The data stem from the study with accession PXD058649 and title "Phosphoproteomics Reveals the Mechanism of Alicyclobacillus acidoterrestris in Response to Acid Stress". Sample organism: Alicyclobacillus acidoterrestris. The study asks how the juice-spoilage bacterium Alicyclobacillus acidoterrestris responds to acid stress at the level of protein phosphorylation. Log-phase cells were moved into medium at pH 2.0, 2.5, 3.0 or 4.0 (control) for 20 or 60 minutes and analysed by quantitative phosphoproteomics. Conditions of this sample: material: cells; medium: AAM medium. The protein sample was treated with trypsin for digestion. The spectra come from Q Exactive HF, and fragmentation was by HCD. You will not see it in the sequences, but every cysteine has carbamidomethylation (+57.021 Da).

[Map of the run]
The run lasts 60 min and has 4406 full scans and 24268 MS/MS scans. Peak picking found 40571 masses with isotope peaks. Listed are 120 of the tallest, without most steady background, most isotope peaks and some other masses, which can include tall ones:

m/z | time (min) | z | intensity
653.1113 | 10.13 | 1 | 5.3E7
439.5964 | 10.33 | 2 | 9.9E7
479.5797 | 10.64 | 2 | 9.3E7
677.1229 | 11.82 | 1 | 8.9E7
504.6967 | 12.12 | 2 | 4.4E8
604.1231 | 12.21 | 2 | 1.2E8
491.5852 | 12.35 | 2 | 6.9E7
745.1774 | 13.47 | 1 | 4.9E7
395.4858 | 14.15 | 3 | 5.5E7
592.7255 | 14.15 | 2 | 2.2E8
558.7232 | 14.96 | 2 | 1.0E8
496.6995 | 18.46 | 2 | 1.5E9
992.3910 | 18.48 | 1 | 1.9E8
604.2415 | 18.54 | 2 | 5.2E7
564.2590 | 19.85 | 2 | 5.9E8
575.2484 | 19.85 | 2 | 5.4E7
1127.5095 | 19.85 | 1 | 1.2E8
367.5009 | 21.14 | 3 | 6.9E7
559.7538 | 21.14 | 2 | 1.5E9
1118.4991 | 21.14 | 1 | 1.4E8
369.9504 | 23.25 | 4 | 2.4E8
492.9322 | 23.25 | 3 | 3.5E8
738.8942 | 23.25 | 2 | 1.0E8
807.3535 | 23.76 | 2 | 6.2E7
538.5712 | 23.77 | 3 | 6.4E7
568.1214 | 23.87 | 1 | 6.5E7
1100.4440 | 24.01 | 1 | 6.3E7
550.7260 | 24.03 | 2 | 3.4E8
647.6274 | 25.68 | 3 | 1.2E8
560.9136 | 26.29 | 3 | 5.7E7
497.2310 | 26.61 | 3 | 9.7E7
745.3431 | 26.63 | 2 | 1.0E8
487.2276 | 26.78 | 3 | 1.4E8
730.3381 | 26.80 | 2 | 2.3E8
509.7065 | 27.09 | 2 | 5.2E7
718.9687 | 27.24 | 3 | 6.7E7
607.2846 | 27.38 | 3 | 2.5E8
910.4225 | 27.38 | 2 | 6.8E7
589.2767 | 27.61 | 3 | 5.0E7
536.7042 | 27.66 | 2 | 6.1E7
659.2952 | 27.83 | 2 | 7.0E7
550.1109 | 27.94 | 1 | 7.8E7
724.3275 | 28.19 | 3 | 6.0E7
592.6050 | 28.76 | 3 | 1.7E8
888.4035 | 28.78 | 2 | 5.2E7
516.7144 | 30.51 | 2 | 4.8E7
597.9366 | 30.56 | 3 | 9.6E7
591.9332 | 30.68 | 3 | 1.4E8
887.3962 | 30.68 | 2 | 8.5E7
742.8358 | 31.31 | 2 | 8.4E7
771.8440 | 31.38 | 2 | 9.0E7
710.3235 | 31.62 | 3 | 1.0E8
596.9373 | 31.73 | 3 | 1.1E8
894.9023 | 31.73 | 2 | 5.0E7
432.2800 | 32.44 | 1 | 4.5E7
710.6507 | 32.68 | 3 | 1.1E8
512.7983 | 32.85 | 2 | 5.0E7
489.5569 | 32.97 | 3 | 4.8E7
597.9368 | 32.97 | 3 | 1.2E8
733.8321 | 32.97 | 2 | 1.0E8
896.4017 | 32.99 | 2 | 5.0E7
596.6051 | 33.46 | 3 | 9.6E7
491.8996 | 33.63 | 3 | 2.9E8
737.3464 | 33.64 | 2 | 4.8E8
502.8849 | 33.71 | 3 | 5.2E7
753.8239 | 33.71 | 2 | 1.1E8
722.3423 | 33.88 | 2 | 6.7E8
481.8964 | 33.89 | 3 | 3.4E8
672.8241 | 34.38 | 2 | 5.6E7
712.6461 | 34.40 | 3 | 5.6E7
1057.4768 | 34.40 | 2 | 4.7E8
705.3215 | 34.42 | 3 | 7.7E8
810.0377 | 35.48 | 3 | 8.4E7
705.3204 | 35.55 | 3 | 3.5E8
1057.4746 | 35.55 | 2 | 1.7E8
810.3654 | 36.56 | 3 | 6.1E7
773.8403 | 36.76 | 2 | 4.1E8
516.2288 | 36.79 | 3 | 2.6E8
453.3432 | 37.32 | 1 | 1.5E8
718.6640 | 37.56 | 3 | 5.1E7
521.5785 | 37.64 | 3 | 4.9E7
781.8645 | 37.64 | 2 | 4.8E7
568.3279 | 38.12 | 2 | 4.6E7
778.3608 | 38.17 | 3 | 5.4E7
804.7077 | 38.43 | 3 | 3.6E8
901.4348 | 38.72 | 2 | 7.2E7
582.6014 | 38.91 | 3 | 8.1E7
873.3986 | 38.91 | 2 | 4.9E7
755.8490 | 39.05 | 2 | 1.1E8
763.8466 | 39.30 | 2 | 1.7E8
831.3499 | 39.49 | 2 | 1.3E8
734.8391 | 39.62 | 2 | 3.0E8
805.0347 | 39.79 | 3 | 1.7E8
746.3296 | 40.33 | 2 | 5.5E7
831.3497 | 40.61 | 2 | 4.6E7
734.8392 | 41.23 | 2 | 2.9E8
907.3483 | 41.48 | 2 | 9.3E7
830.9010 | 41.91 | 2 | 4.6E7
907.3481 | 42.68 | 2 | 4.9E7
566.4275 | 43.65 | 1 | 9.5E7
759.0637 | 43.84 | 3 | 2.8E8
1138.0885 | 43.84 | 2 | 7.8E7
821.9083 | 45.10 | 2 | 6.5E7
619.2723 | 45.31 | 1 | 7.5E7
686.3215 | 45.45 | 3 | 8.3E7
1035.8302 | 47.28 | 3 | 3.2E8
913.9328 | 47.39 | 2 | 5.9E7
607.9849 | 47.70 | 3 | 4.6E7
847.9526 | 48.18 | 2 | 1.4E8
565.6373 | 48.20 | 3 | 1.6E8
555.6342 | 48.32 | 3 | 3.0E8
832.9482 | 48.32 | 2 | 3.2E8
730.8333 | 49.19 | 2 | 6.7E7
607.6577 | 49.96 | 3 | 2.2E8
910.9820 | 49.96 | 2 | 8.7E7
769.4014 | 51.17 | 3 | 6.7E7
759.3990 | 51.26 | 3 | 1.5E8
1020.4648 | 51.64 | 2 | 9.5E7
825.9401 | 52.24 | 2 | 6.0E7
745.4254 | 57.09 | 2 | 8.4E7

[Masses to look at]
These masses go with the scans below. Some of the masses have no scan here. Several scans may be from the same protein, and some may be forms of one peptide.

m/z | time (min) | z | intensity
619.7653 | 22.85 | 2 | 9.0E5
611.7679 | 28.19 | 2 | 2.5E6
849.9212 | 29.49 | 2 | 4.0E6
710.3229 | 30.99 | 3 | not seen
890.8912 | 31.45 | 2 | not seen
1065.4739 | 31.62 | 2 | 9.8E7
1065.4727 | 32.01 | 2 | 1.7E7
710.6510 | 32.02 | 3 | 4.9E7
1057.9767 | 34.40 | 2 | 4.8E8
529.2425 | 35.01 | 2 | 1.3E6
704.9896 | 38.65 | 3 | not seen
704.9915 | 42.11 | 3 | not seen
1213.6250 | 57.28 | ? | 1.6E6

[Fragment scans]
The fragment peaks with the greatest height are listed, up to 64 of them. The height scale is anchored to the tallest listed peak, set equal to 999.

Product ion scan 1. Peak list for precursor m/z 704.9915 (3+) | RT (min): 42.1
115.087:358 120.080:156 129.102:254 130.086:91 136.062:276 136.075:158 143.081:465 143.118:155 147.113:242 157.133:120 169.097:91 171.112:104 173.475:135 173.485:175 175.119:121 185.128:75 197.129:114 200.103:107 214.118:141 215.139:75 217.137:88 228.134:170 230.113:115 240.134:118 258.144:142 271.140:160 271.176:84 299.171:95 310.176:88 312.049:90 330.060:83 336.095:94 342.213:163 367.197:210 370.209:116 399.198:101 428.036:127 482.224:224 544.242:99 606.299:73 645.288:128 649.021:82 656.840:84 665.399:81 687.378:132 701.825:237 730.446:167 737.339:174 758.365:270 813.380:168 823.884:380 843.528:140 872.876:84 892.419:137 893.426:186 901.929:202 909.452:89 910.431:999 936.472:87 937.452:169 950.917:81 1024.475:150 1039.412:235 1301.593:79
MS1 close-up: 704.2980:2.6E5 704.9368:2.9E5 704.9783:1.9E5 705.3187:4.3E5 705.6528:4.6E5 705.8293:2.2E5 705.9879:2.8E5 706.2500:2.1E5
Peak identities: {"b2": 143.081, "a2": 115.087, "y1-H2O": 129.102, "y1": 147.113, "y3": 367.197, "internal AGV": 228.134, "a5": 342.213, "b4": 271.140, "immonium Y": 136.075, "b3": 214.118, "y8-NH3": 892.419, "b5": 370.209, "internal AAG": 200.103, "internal AAGV": 299.171, "y1-NH3": 130.086, "y8": 909.452, "y2": 310.176}
Top hit: AAAGVMITAS[+79.9663]HNPPAYNGYK (prob. 45%); alternatively AAAGVMIT[+79.9663]ASHNPPAYNGYK (prob. 35%); alternatively AAAGVMITASHNPPAY[+79.9663]NGYK (prob. 5%)
Same sequence; the site is what is uncertain.
Source protein: phosphoglucomutase (alpha-D-glucose-1,6-bisphosphate-dependent) (K1I37_19615, T0BS99)

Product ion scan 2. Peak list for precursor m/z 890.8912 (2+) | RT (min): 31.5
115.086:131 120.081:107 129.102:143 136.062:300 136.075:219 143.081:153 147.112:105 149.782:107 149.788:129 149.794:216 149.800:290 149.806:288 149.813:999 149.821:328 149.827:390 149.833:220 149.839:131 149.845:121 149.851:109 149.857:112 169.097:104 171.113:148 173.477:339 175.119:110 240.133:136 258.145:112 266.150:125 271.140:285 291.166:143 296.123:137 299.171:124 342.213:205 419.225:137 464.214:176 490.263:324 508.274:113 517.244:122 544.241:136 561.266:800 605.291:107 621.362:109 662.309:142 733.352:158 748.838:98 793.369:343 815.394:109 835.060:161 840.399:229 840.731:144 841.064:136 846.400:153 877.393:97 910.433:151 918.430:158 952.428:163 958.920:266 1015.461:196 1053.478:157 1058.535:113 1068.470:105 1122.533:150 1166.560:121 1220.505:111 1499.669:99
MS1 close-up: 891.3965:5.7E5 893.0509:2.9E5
Peak identities: {"y5": 561.266, "b4": 271.140, "immonium Y": 136.075, "y4": 464.214, "y9-H3PO4": 952.428, "y10-H3PO4": 1053.478, "b2": 143.081, "b12-H3PO4": 1122.533, "y2": 296.123, "y5-NH3": 544.241, "a2": 115.086, "internal PPA": 266.150, "internal AAGV": 299.171, "b6": 517.244, "y11-H3PO4": 1166.560, "b12": 1220.505}
Top hit: AAAGVM[+15.9949]ITAS[+79.9663]HNPPAYN (prob. 85%); alternatively AAAGVM[+15.9949]IT[+79.9663]ASHNPPAYN (prob. 10%)
Same sequence; the site is what is uncertain.
Source protein: phosphoglucomutase (alpha-D-glucose-1,6-bisphosphate-dependent) (K1I37_19615, T0BS99)

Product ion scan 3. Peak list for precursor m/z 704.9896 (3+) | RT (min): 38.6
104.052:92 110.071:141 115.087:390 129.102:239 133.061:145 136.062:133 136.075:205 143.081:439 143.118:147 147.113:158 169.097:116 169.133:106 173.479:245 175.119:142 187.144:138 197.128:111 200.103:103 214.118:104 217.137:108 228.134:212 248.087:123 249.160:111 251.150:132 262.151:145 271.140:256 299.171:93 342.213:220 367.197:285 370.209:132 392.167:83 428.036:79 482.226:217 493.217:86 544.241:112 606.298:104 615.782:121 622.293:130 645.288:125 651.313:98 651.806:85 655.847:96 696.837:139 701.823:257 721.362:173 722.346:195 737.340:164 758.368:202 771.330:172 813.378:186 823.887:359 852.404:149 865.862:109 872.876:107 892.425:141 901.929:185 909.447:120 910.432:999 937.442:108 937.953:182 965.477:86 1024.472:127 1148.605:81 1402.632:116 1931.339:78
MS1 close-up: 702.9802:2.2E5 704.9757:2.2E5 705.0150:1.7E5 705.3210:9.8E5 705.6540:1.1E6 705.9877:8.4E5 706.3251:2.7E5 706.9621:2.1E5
Peak identities: {"b2": 143.081, "a2": 115.087, "y3": 367.197, "b4": 271.140, "y1-H2O": 129.102, "a5": 342.213, "internal AGV": 228.134, "immonium Y": 136.075, "y1": 147.113, "immonium H": 110.071, "y8-NH3": 892.425, "b5": 370.209, "y8": 909.447, "b3": 214.118, "internal AAG": 200.103, "internal AAGV": 299.171, "immonium M": 104.052}
Top hit: AAAGVMITAS[+79.9663]HNPPAYNGYK (prob. 55%); alternatively AAAGVMIT[+79.9663]ASHNPPAYNGYK (prob. 35%)
Same sequence; the site is what is uncertain.
Source protein: phosphoglucomutase (alpha-D-glucose-1,6-bisphosphate-dependent) (K1I37_19615, T0BS99)

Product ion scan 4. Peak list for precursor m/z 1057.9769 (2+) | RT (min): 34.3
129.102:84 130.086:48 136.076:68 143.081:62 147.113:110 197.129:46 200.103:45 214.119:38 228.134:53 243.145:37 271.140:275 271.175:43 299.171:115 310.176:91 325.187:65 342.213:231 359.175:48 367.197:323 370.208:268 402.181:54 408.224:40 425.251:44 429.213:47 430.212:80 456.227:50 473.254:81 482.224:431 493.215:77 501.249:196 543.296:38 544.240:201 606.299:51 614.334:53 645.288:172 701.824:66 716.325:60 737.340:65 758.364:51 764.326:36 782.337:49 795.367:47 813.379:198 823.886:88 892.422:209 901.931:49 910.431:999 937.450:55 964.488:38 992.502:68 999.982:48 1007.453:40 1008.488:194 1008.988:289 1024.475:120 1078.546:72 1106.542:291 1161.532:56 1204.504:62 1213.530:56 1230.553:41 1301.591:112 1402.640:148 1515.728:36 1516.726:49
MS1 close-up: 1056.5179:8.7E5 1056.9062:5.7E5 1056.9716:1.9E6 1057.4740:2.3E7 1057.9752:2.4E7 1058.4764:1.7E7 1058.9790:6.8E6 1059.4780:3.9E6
Peak identities: {"y8": 910.431, "y4": 482.224, "y3": 367.197, "b12-H3PO4": 1106.542, "precursor-H3PO4²⁺ 13C": 1008.988, "b4": 271.140, "b5": 370.208, "a5": 342.213, "internal PPAYN[+0.9840]": 544.240, "y7": 813.379, "b6": 501.249, "precursor-H3PO4²⁺": 1008.488, "y5": 645.288, "y13-H3PO4": 1402.640, "y9": 1024.475, "internal AAGV": 299.171, "y1": 147.113, "y2": 310.176, "y15-H3PO4²⁺": 823.886, "y1-H2O": 129.102, "a6": 473.254, "immonium Y": 136.076, "b11-H3PO4": 992.502, "y13-H3PO4²⁺": 701.824, "b2": 143.081, "y6": 716.325, "y10": 1161.532, "y18-H3PO4²⁺": 937.450, "internal AGV": 228.134, "b7": 614.334, "y14-H3PO4²⁺": 758.364, "y17-H3PO4²⁺": 901.931, "y14-H3PO4 13C": 1516.726, "y1-NH3": 130.086, "internal AGVM": 359.175, "internal PPAY": 429.213, "internal AAG": 200.103, "y11-H3PO4": 1230.553, "y9-NH3": 1007.453, "b3": 214.119, "a4": 243.145, "y14-H3PO4": 1515.728}
Top hit: AAAGVMITAS[+79.9663]HNPPAYN[+0.9840]GYK selected as M+1 (prob. 90%)
Source protein: phosphoglucomutase (alpha-D-glucose-1,6-bisphosphate-dependent) (K1I37_19615, T0BS99)

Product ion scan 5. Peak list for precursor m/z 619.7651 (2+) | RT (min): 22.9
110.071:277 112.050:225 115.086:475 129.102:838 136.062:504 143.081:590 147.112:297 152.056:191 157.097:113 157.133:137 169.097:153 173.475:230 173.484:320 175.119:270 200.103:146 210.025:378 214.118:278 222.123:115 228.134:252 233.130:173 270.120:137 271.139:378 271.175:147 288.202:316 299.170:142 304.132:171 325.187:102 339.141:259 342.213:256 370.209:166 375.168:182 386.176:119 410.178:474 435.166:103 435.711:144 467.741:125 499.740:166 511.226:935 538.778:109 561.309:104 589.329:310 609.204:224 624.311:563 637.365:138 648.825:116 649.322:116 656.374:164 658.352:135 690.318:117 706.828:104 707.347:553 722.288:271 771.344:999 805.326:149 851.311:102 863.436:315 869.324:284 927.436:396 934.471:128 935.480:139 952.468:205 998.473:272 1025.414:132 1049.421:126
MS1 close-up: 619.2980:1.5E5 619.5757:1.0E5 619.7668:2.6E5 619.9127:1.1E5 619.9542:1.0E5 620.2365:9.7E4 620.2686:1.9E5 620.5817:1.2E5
Peak identities: {"y7-H3PO4": 771.344, "y5-H3PO4": 511.226, "internal GV-CO": 129.102, "b2": 143.081, "y6-H3PO4": 624.311, "a2": 115.086, "y4-H3PO4": 410.178, "y9-H3PO4": 927.436, "b4": 271.139, "y7": 869.324, "b3": 214.118, "immonium H": 110.071, "y10-H3PO4": 998.473, "y6": 722.288, "y3-H3PO4": 339.141, "a5": 342.213, "internal AGV": 228.134, "y5": 609.204, "internal AGVM[+15.9949]": 375.168, "internal GVM[+15.9949]": 304.132, "b5": 370.209, "y10-H3PO4²⁺": 499.740, "y7-CH4SO": 805.326, "internal AAG": 200.103, "y8-H3PO4²⁺": 435.711, "internal AAGV": 299.170, "y2": 270.120, "y9": 1025.414, "y7-H3PO4²⁺": 386.176, "internal GV": 157.097, "y7²⁺": 435.166, "y7-H2O": 851.311}
Top hit: AAAGVM[+15.9949]ITAS[+79.9663]HN (prob. 99%)
Source protein: phosphoglucomutase (alpha-D-glucose-1,6-bisphosphate-dependent) (K1I37_19615, T0BS99)

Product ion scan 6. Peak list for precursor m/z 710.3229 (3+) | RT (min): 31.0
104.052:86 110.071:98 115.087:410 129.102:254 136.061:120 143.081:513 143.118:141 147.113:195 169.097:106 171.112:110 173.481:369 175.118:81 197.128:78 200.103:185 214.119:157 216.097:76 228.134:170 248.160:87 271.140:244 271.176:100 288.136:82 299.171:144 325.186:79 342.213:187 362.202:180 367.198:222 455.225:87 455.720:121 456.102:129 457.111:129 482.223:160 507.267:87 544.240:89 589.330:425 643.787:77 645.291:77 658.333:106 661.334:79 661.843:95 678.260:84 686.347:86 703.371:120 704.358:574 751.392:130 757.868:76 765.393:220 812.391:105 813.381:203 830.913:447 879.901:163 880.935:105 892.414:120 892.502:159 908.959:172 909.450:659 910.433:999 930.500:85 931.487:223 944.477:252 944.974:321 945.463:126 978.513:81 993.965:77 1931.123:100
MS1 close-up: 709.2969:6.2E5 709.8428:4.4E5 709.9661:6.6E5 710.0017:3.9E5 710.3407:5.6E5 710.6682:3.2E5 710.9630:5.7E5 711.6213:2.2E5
Peak identities: {"y8": 909.450, "b2": 143.081, "a2": 115.087, "y1-H2O": 129.102, "b4": 271.140, "y3": 367.198, "y1": 147.113, "internal AAG": 200.103, "internal AGV": 228.134, "b3": 214.119, "internal AAGV": 299.171, "y8-NH3": 892.414, "y7": 812.391, "immonium H": 110.071, "y8²⁺": 455.225, "immonium M": 104.052, "y14-H3PO4²⁺": 757.868}
Top hit: AAAGVM[+15.9949]ITAS[+79.9663]HNPPAYNGYK (prob. 45%); alternatively AAAGVM[+15.9949]IT[+79.9663]ASHNPPAYNGYK (prob. 45%)
Same sequence; the site is what is uncertain.
Source protein: phosphoglucomutase (alpha-D-glucose-1,6-bisphosphate-dependent) (K1I37_19615, T0BS99)

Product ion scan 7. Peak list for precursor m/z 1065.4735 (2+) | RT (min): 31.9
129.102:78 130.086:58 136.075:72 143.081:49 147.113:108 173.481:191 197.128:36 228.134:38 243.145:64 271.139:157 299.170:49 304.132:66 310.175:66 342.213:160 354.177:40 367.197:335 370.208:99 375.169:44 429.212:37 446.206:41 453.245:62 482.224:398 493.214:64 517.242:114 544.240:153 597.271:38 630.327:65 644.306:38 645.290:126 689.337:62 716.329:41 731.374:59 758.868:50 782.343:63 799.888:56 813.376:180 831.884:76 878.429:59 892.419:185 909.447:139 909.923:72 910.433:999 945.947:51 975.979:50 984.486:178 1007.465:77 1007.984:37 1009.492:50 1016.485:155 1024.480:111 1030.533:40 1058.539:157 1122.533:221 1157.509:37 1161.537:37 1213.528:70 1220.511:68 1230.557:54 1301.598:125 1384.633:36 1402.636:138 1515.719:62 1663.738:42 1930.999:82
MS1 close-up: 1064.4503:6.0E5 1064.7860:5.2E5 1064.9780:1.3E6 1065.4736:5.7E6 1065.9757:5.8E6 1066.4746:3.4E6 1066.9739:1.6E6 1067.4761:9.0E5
Relative to scan 2, this peptide measures about 349.16 Da heavier. Recurring here: scan 2's b2, b4, b6 and b12. Moved by the same mass: that scan's y2 to 645.290 (y5 here), y4 to 813.376 (y7 here), y5 to 910.433 (y8 here).
Peak identities: {"y8": 910.433, "y4": 482.224, "y3": 367.197, "b12-H3PO4": 1122.533, "y7": 813.376, "a5": 342.213, "b4": 271.139, "precursor-H3PO4²⁺": 1016.485, "internal PPAYN[+0.9840]": 544.240, "y13-H3PO4": 1402.636, "y5": 645.290, "y12-H3PO4": 1301.598, "b6": 517.242, "y9": 1024.480, "y1": 147.113, "b5": 370.208, "y1-H2O": 129.102, "y15-H3PO4²⁺": 831.884, "y17-H3PO4²⁺": 909.923, "immonium Y": 136.075, "b12": 1220.511, "internal GVM[+15.9949]": 304.132, "y2": 310.175, "b7": 630.327, "a4": 243.145, "y14-H3PO4": 1515.719, "b6-CH4SO": 453.245, "b8": 731.374, "y1-NH3": 130.086, "y11-H3PO4": 1230.557, "internal AAGV": 299.170, "b2": 143.081, "internal AGVM[+15.9949]": 375.169, "y6": 716.329, "internal AGV": 228.134, "y10": 1161.537, "internal PPAY": 429.212}
Top hit: AAAGVM[+15.9949]ITAS[+79.9663]HNPPAYN[+0.9840]GYK (prob. 90%)
Source protein: phosphoglucomutase (alpha-D-glucose-1,6-bisphosphate-dependent) (K1I37_19615, T0BS99)

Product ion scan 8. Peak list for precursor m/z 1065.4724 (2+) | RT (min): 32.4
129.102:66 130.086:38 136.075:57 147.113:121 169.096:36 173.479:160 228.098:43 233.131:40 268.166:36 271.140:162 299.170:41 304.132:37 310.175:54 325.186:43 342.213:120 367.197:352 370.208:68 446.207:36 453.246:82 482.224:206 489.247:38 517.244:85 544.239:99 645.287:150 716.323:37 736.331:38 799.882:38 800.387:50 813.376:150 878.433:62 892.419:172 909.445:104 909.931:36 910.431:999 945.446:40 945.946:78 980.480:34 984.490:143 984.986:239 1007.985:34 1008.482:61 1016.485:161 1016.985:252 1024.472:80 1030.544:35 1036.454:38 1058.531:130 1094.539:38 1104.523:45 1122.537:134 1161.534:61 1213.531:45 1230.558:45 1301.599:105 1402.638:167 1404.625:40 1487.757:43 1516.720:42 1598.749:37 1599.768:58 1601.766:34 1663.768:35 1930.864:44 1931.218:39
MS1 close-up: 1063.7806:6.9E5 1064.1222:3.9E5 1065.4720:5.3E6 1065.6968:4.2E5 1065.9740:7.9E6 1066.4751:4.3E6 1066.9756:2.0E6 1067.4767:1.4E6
Same precursor as scan 7. The peaks in common include that scan's y3, y4, y5, y6, y7, y8, y9 and y10.
Peak identities: {"y8": 910.431, "y3": 367.197, "precursor-H3PO4²⁺ 13C": 1016.985, "y4": 482.224, "y13-H3PO4": 1402.638, "b4": 271.140, "precursor-H3PO4²⁺": 1016.485, "y7": 813.376, "y5": 645.287, "b12-H3PO4": 1122.537, "y1": 147.113, "a5": 342.213, "y12-H3PO4": 1301.599, "internal PPAYN[+0.9840]": 544.239, "b6": 517.244, "b6-CH4SO": 453.246, "y9": 1024.472, "y18-H3PO4²⁺ 13C": 945.946, "b5": 370.208, "y1-H2O": 129.102, "y10": 1161.534, "immonium Y": 136.075, "y2": 310.175, "y11-H3PO4": 1230.558, "internal AAGV": 299.170, "y18-H3PO4²⁺": 945.446, "a6": 489.247, "y1-NH3": 130.086, "y6": 716.323, "internal GVM[+15.9949]": 304.132, "internal PA": 169.096, "y17-H3PO4²⁺": 909.931}
Top hit: AAAGVM[+15.9949]ITAS[+79.9663]HNPPAYN[+0.9840]GYK (prob. 90%)
Source protein: phosphoglucomutase (alpha-D-glucose-1,6-bisphosphate-dependent) (K1I37_19615, T0BS99)

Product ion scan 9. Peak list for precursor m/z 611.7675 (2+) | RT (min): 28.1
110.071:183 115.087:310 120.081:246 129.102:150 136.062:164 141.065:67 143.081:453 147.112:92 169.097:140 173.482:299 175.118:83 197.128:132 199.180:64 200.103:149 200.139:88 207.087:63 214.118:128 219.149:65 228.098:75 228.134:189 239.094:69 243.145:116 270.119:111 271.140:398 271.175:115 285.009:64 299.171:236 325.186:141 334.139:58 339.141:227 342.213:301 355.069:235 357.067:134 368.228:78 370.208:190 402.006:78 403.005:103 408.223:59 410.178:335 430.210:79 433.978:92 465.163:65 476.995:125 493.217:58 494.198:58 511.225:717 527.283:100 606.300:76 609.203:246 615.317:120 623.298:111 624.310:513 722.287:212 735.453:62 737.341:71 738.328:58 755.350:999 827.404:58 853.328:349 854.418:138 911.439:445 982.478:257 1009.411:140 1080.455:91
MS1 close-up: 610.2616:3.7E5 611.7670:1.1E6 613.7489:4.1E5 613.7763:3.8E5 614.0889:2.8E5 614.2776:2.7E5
Compared with scan 5, this peptide measures about 16.00 Da lighter. Recurring here: scan 5's b2, b3, b4, b5, y2, y5 and y6. Shifted by that mass: scan 5's y7 to 853.328, y9 to 1009.411.
Peak identities: {"y7-H3PO4": 755.350, "y5-H3PO4": 511.225, "y6-H3PO4": 624.310, "b2": 143.081, "y9-H3PO4": 911.439, "b4": 271.140, "y7": 853.328, "y4-H3PO4": 410.178, "a2": 115.087, "a5": 342.213, "y10-H3PO4": 982.478, "y5": 609.203, "internal AAGV": 299.171, "y3-H3PO4": 339.141, "y6": 722.287, "b5": 370.208, "internal AGV": 228.134, "immonium H": 110.071, "internal AAG": 200.103, "y9": 1009.411, "y8-H3PO4": 854.418, "b3": 214.118, "a4": 243.145, "y2": 270.119, "y10": 1080.455}
Top hit: AAAGVMITAS[+79.9663]HN (prob. 98%)
Source protein: phosphoglucomutase (alpha-D-glucose-1,6-bisphosphate-dependent) (K1I37_19615, T0BS99)

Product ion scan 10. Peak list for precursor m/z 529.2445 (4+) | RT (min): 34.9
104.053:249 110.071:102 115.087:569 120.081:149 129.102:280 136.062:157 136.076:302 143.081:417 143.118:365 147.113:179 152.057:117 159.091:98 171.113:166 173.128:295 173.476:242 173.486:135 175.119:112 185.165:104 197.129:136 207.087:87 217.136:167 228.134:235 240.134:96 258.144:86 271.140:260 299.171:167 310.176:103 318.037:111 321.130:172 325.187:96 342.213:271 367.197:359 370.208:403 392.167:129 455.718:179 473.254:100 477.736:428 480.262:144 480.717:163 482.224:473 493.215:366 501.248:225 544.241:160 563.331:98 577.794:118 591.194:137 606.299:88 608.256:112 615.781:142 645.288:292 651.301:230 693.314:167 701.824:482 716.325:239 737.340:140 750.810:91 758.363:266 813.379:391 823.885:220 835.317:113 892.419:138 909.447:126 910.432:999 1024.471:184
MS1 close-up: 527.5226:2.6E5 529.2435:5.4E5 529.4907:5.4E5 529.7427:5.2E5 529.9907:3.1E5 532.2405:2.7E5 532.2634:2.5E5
Relative to scan 8, this peptide measures about 15.98 Da lighter. Recurring here: scan 8's y2, y3, y4, y5, y6, y7, y8 and y9.
Peak identities: {"y8": 910.432, "a2": 115.087, "y13-H3PO4²⁺": 701.824, "y4": 482.224, "b2": 143.081, "b5": 370.208, "y7": 813.379, "y3": 367.197, "immonium Y": 136.076, "y5": 645.288, "y1-H2O": 129.102, "a5": 342.213, "y14-H3PO4²⁺": 758.363, "b4": 271.140, "immonium M": 104.053, "y6": 716.325, "internal AGV": 228.134, "b6": 501.248, "y15-H3PO4²⁺": 823.885, "y9": 1024.471, "y1": 147.113, "y8²⁺": 455.718, "internal AAGV": 299.171, "internal PPAYN[+0.9840]": 544.241, "y11-H2O²⁺": 615.781, "y2": 310.176, "immonium H": 110.071, "a6": 473.254, "y13²⁺": 750.810}
Top hit: AAAGVMIT[+79.9663]ASHNPPAYN[+0.9840]GYK (prob. 90%)
Source protein: phosphoglucomutase (alpha-D-glucose-1,6-bisphosphate-dependent) (K1I37_19615, T0BS99)

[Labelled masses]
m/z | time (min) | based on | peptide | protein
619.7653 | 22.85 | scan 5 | AAAGVM[+15.9949]ITAS[+79.9663]HN | phosphoglucomutase (alpha-D-glucose-1,6-bisphosphate-dependent) (T0BS99)
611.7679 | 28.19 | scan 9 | AAAGVMITAS[+79.9663]HN | phosphoglucomutase (alpha-D-glucose-1,6-bisphosphate-dependent) (T0BS99)
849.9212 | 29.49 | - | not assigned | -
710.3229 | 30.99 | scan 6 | AAAGVM[+15.9949]ITAS[+79.9663]HNPPAYNGYK (site uncertain) | phosphoglucomutase (alpha-D-glucose-1,6-bisphosphate-dependent) (T0BS99)
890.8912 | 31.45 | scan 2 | AAAGVM[+15.9949]ITAS[+79.9663]HNPPAYN (site uncertain) | phosphoglucomutase (alpha-D-glucose-1,6-bisphosphate-dependent) (T0BS99)
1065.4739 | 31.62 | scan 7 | AAAGVM[+15.9949]ITAS[+79.9663]HNPPAYN[+0.9840]GYK | phosphoglucomutase (alpha-D-glucose-1,6-bisphosphate-dependent) (T0BS99)
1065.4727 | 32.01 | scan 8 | AAAGVM[+15.9949]ITAS[+79.9663]HNPPAYN[+0.9840]GYK | phosphoglucomutase (alpha-D-glucose-1,6-bisphosphate-dependent) (T0BS99)
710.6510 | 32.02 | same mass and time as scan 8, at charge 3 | AAAGVM[+15.9949]ITAS[+79.9663]HNPPAYN[+0.9840]GYK | phosphoglucomutase (alpha-D-glucose-1,6-bisphosphate-dependent) (T0BS99)
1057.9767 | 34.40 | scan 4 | AAAGVMITAS[+79.9663]HNPPAYN[+0.9840]GYK selected as M+1 | phosphoglucomutase (alpha-D-glucose-1,6-bisphosphate-dependent) (T0BS99)
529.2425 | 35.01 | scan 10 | AAAGVMIT[+79.9663]ASHNPPAYN[+0.9840]GYK | phosphoglucomutase (alpha-D-glucose-1,6-bisphosphate-dependent) (T0BS99)
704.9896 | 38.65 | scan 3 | AAAGVMITAS[+79.9663]HNPPAYNGYK (site uncertain) | phosphoglucomutase (alpha-D-glucose-1,6-bisphosphate-dependent) (T0BS99)
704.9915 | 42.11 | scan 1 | AAAGVMITAS[+79.9663]HNPPAYNGYK (site uncertain) | phosphoglucomutase (alpha-D-glucose-1,6-bisphosphate-dependent) (T0BS99)
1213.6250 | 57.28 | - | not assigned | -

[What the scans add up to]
- Scans 1, 2, 3, 4, 5, 6, 7, 8, 9 and 10: 3 peptides of phosphoglucomutase (alpha-D-glucose-1,6-bisphosphate-dependent) (K1I37_19615, T0BS99). These scans cover residues 141-160 of its 579 residues.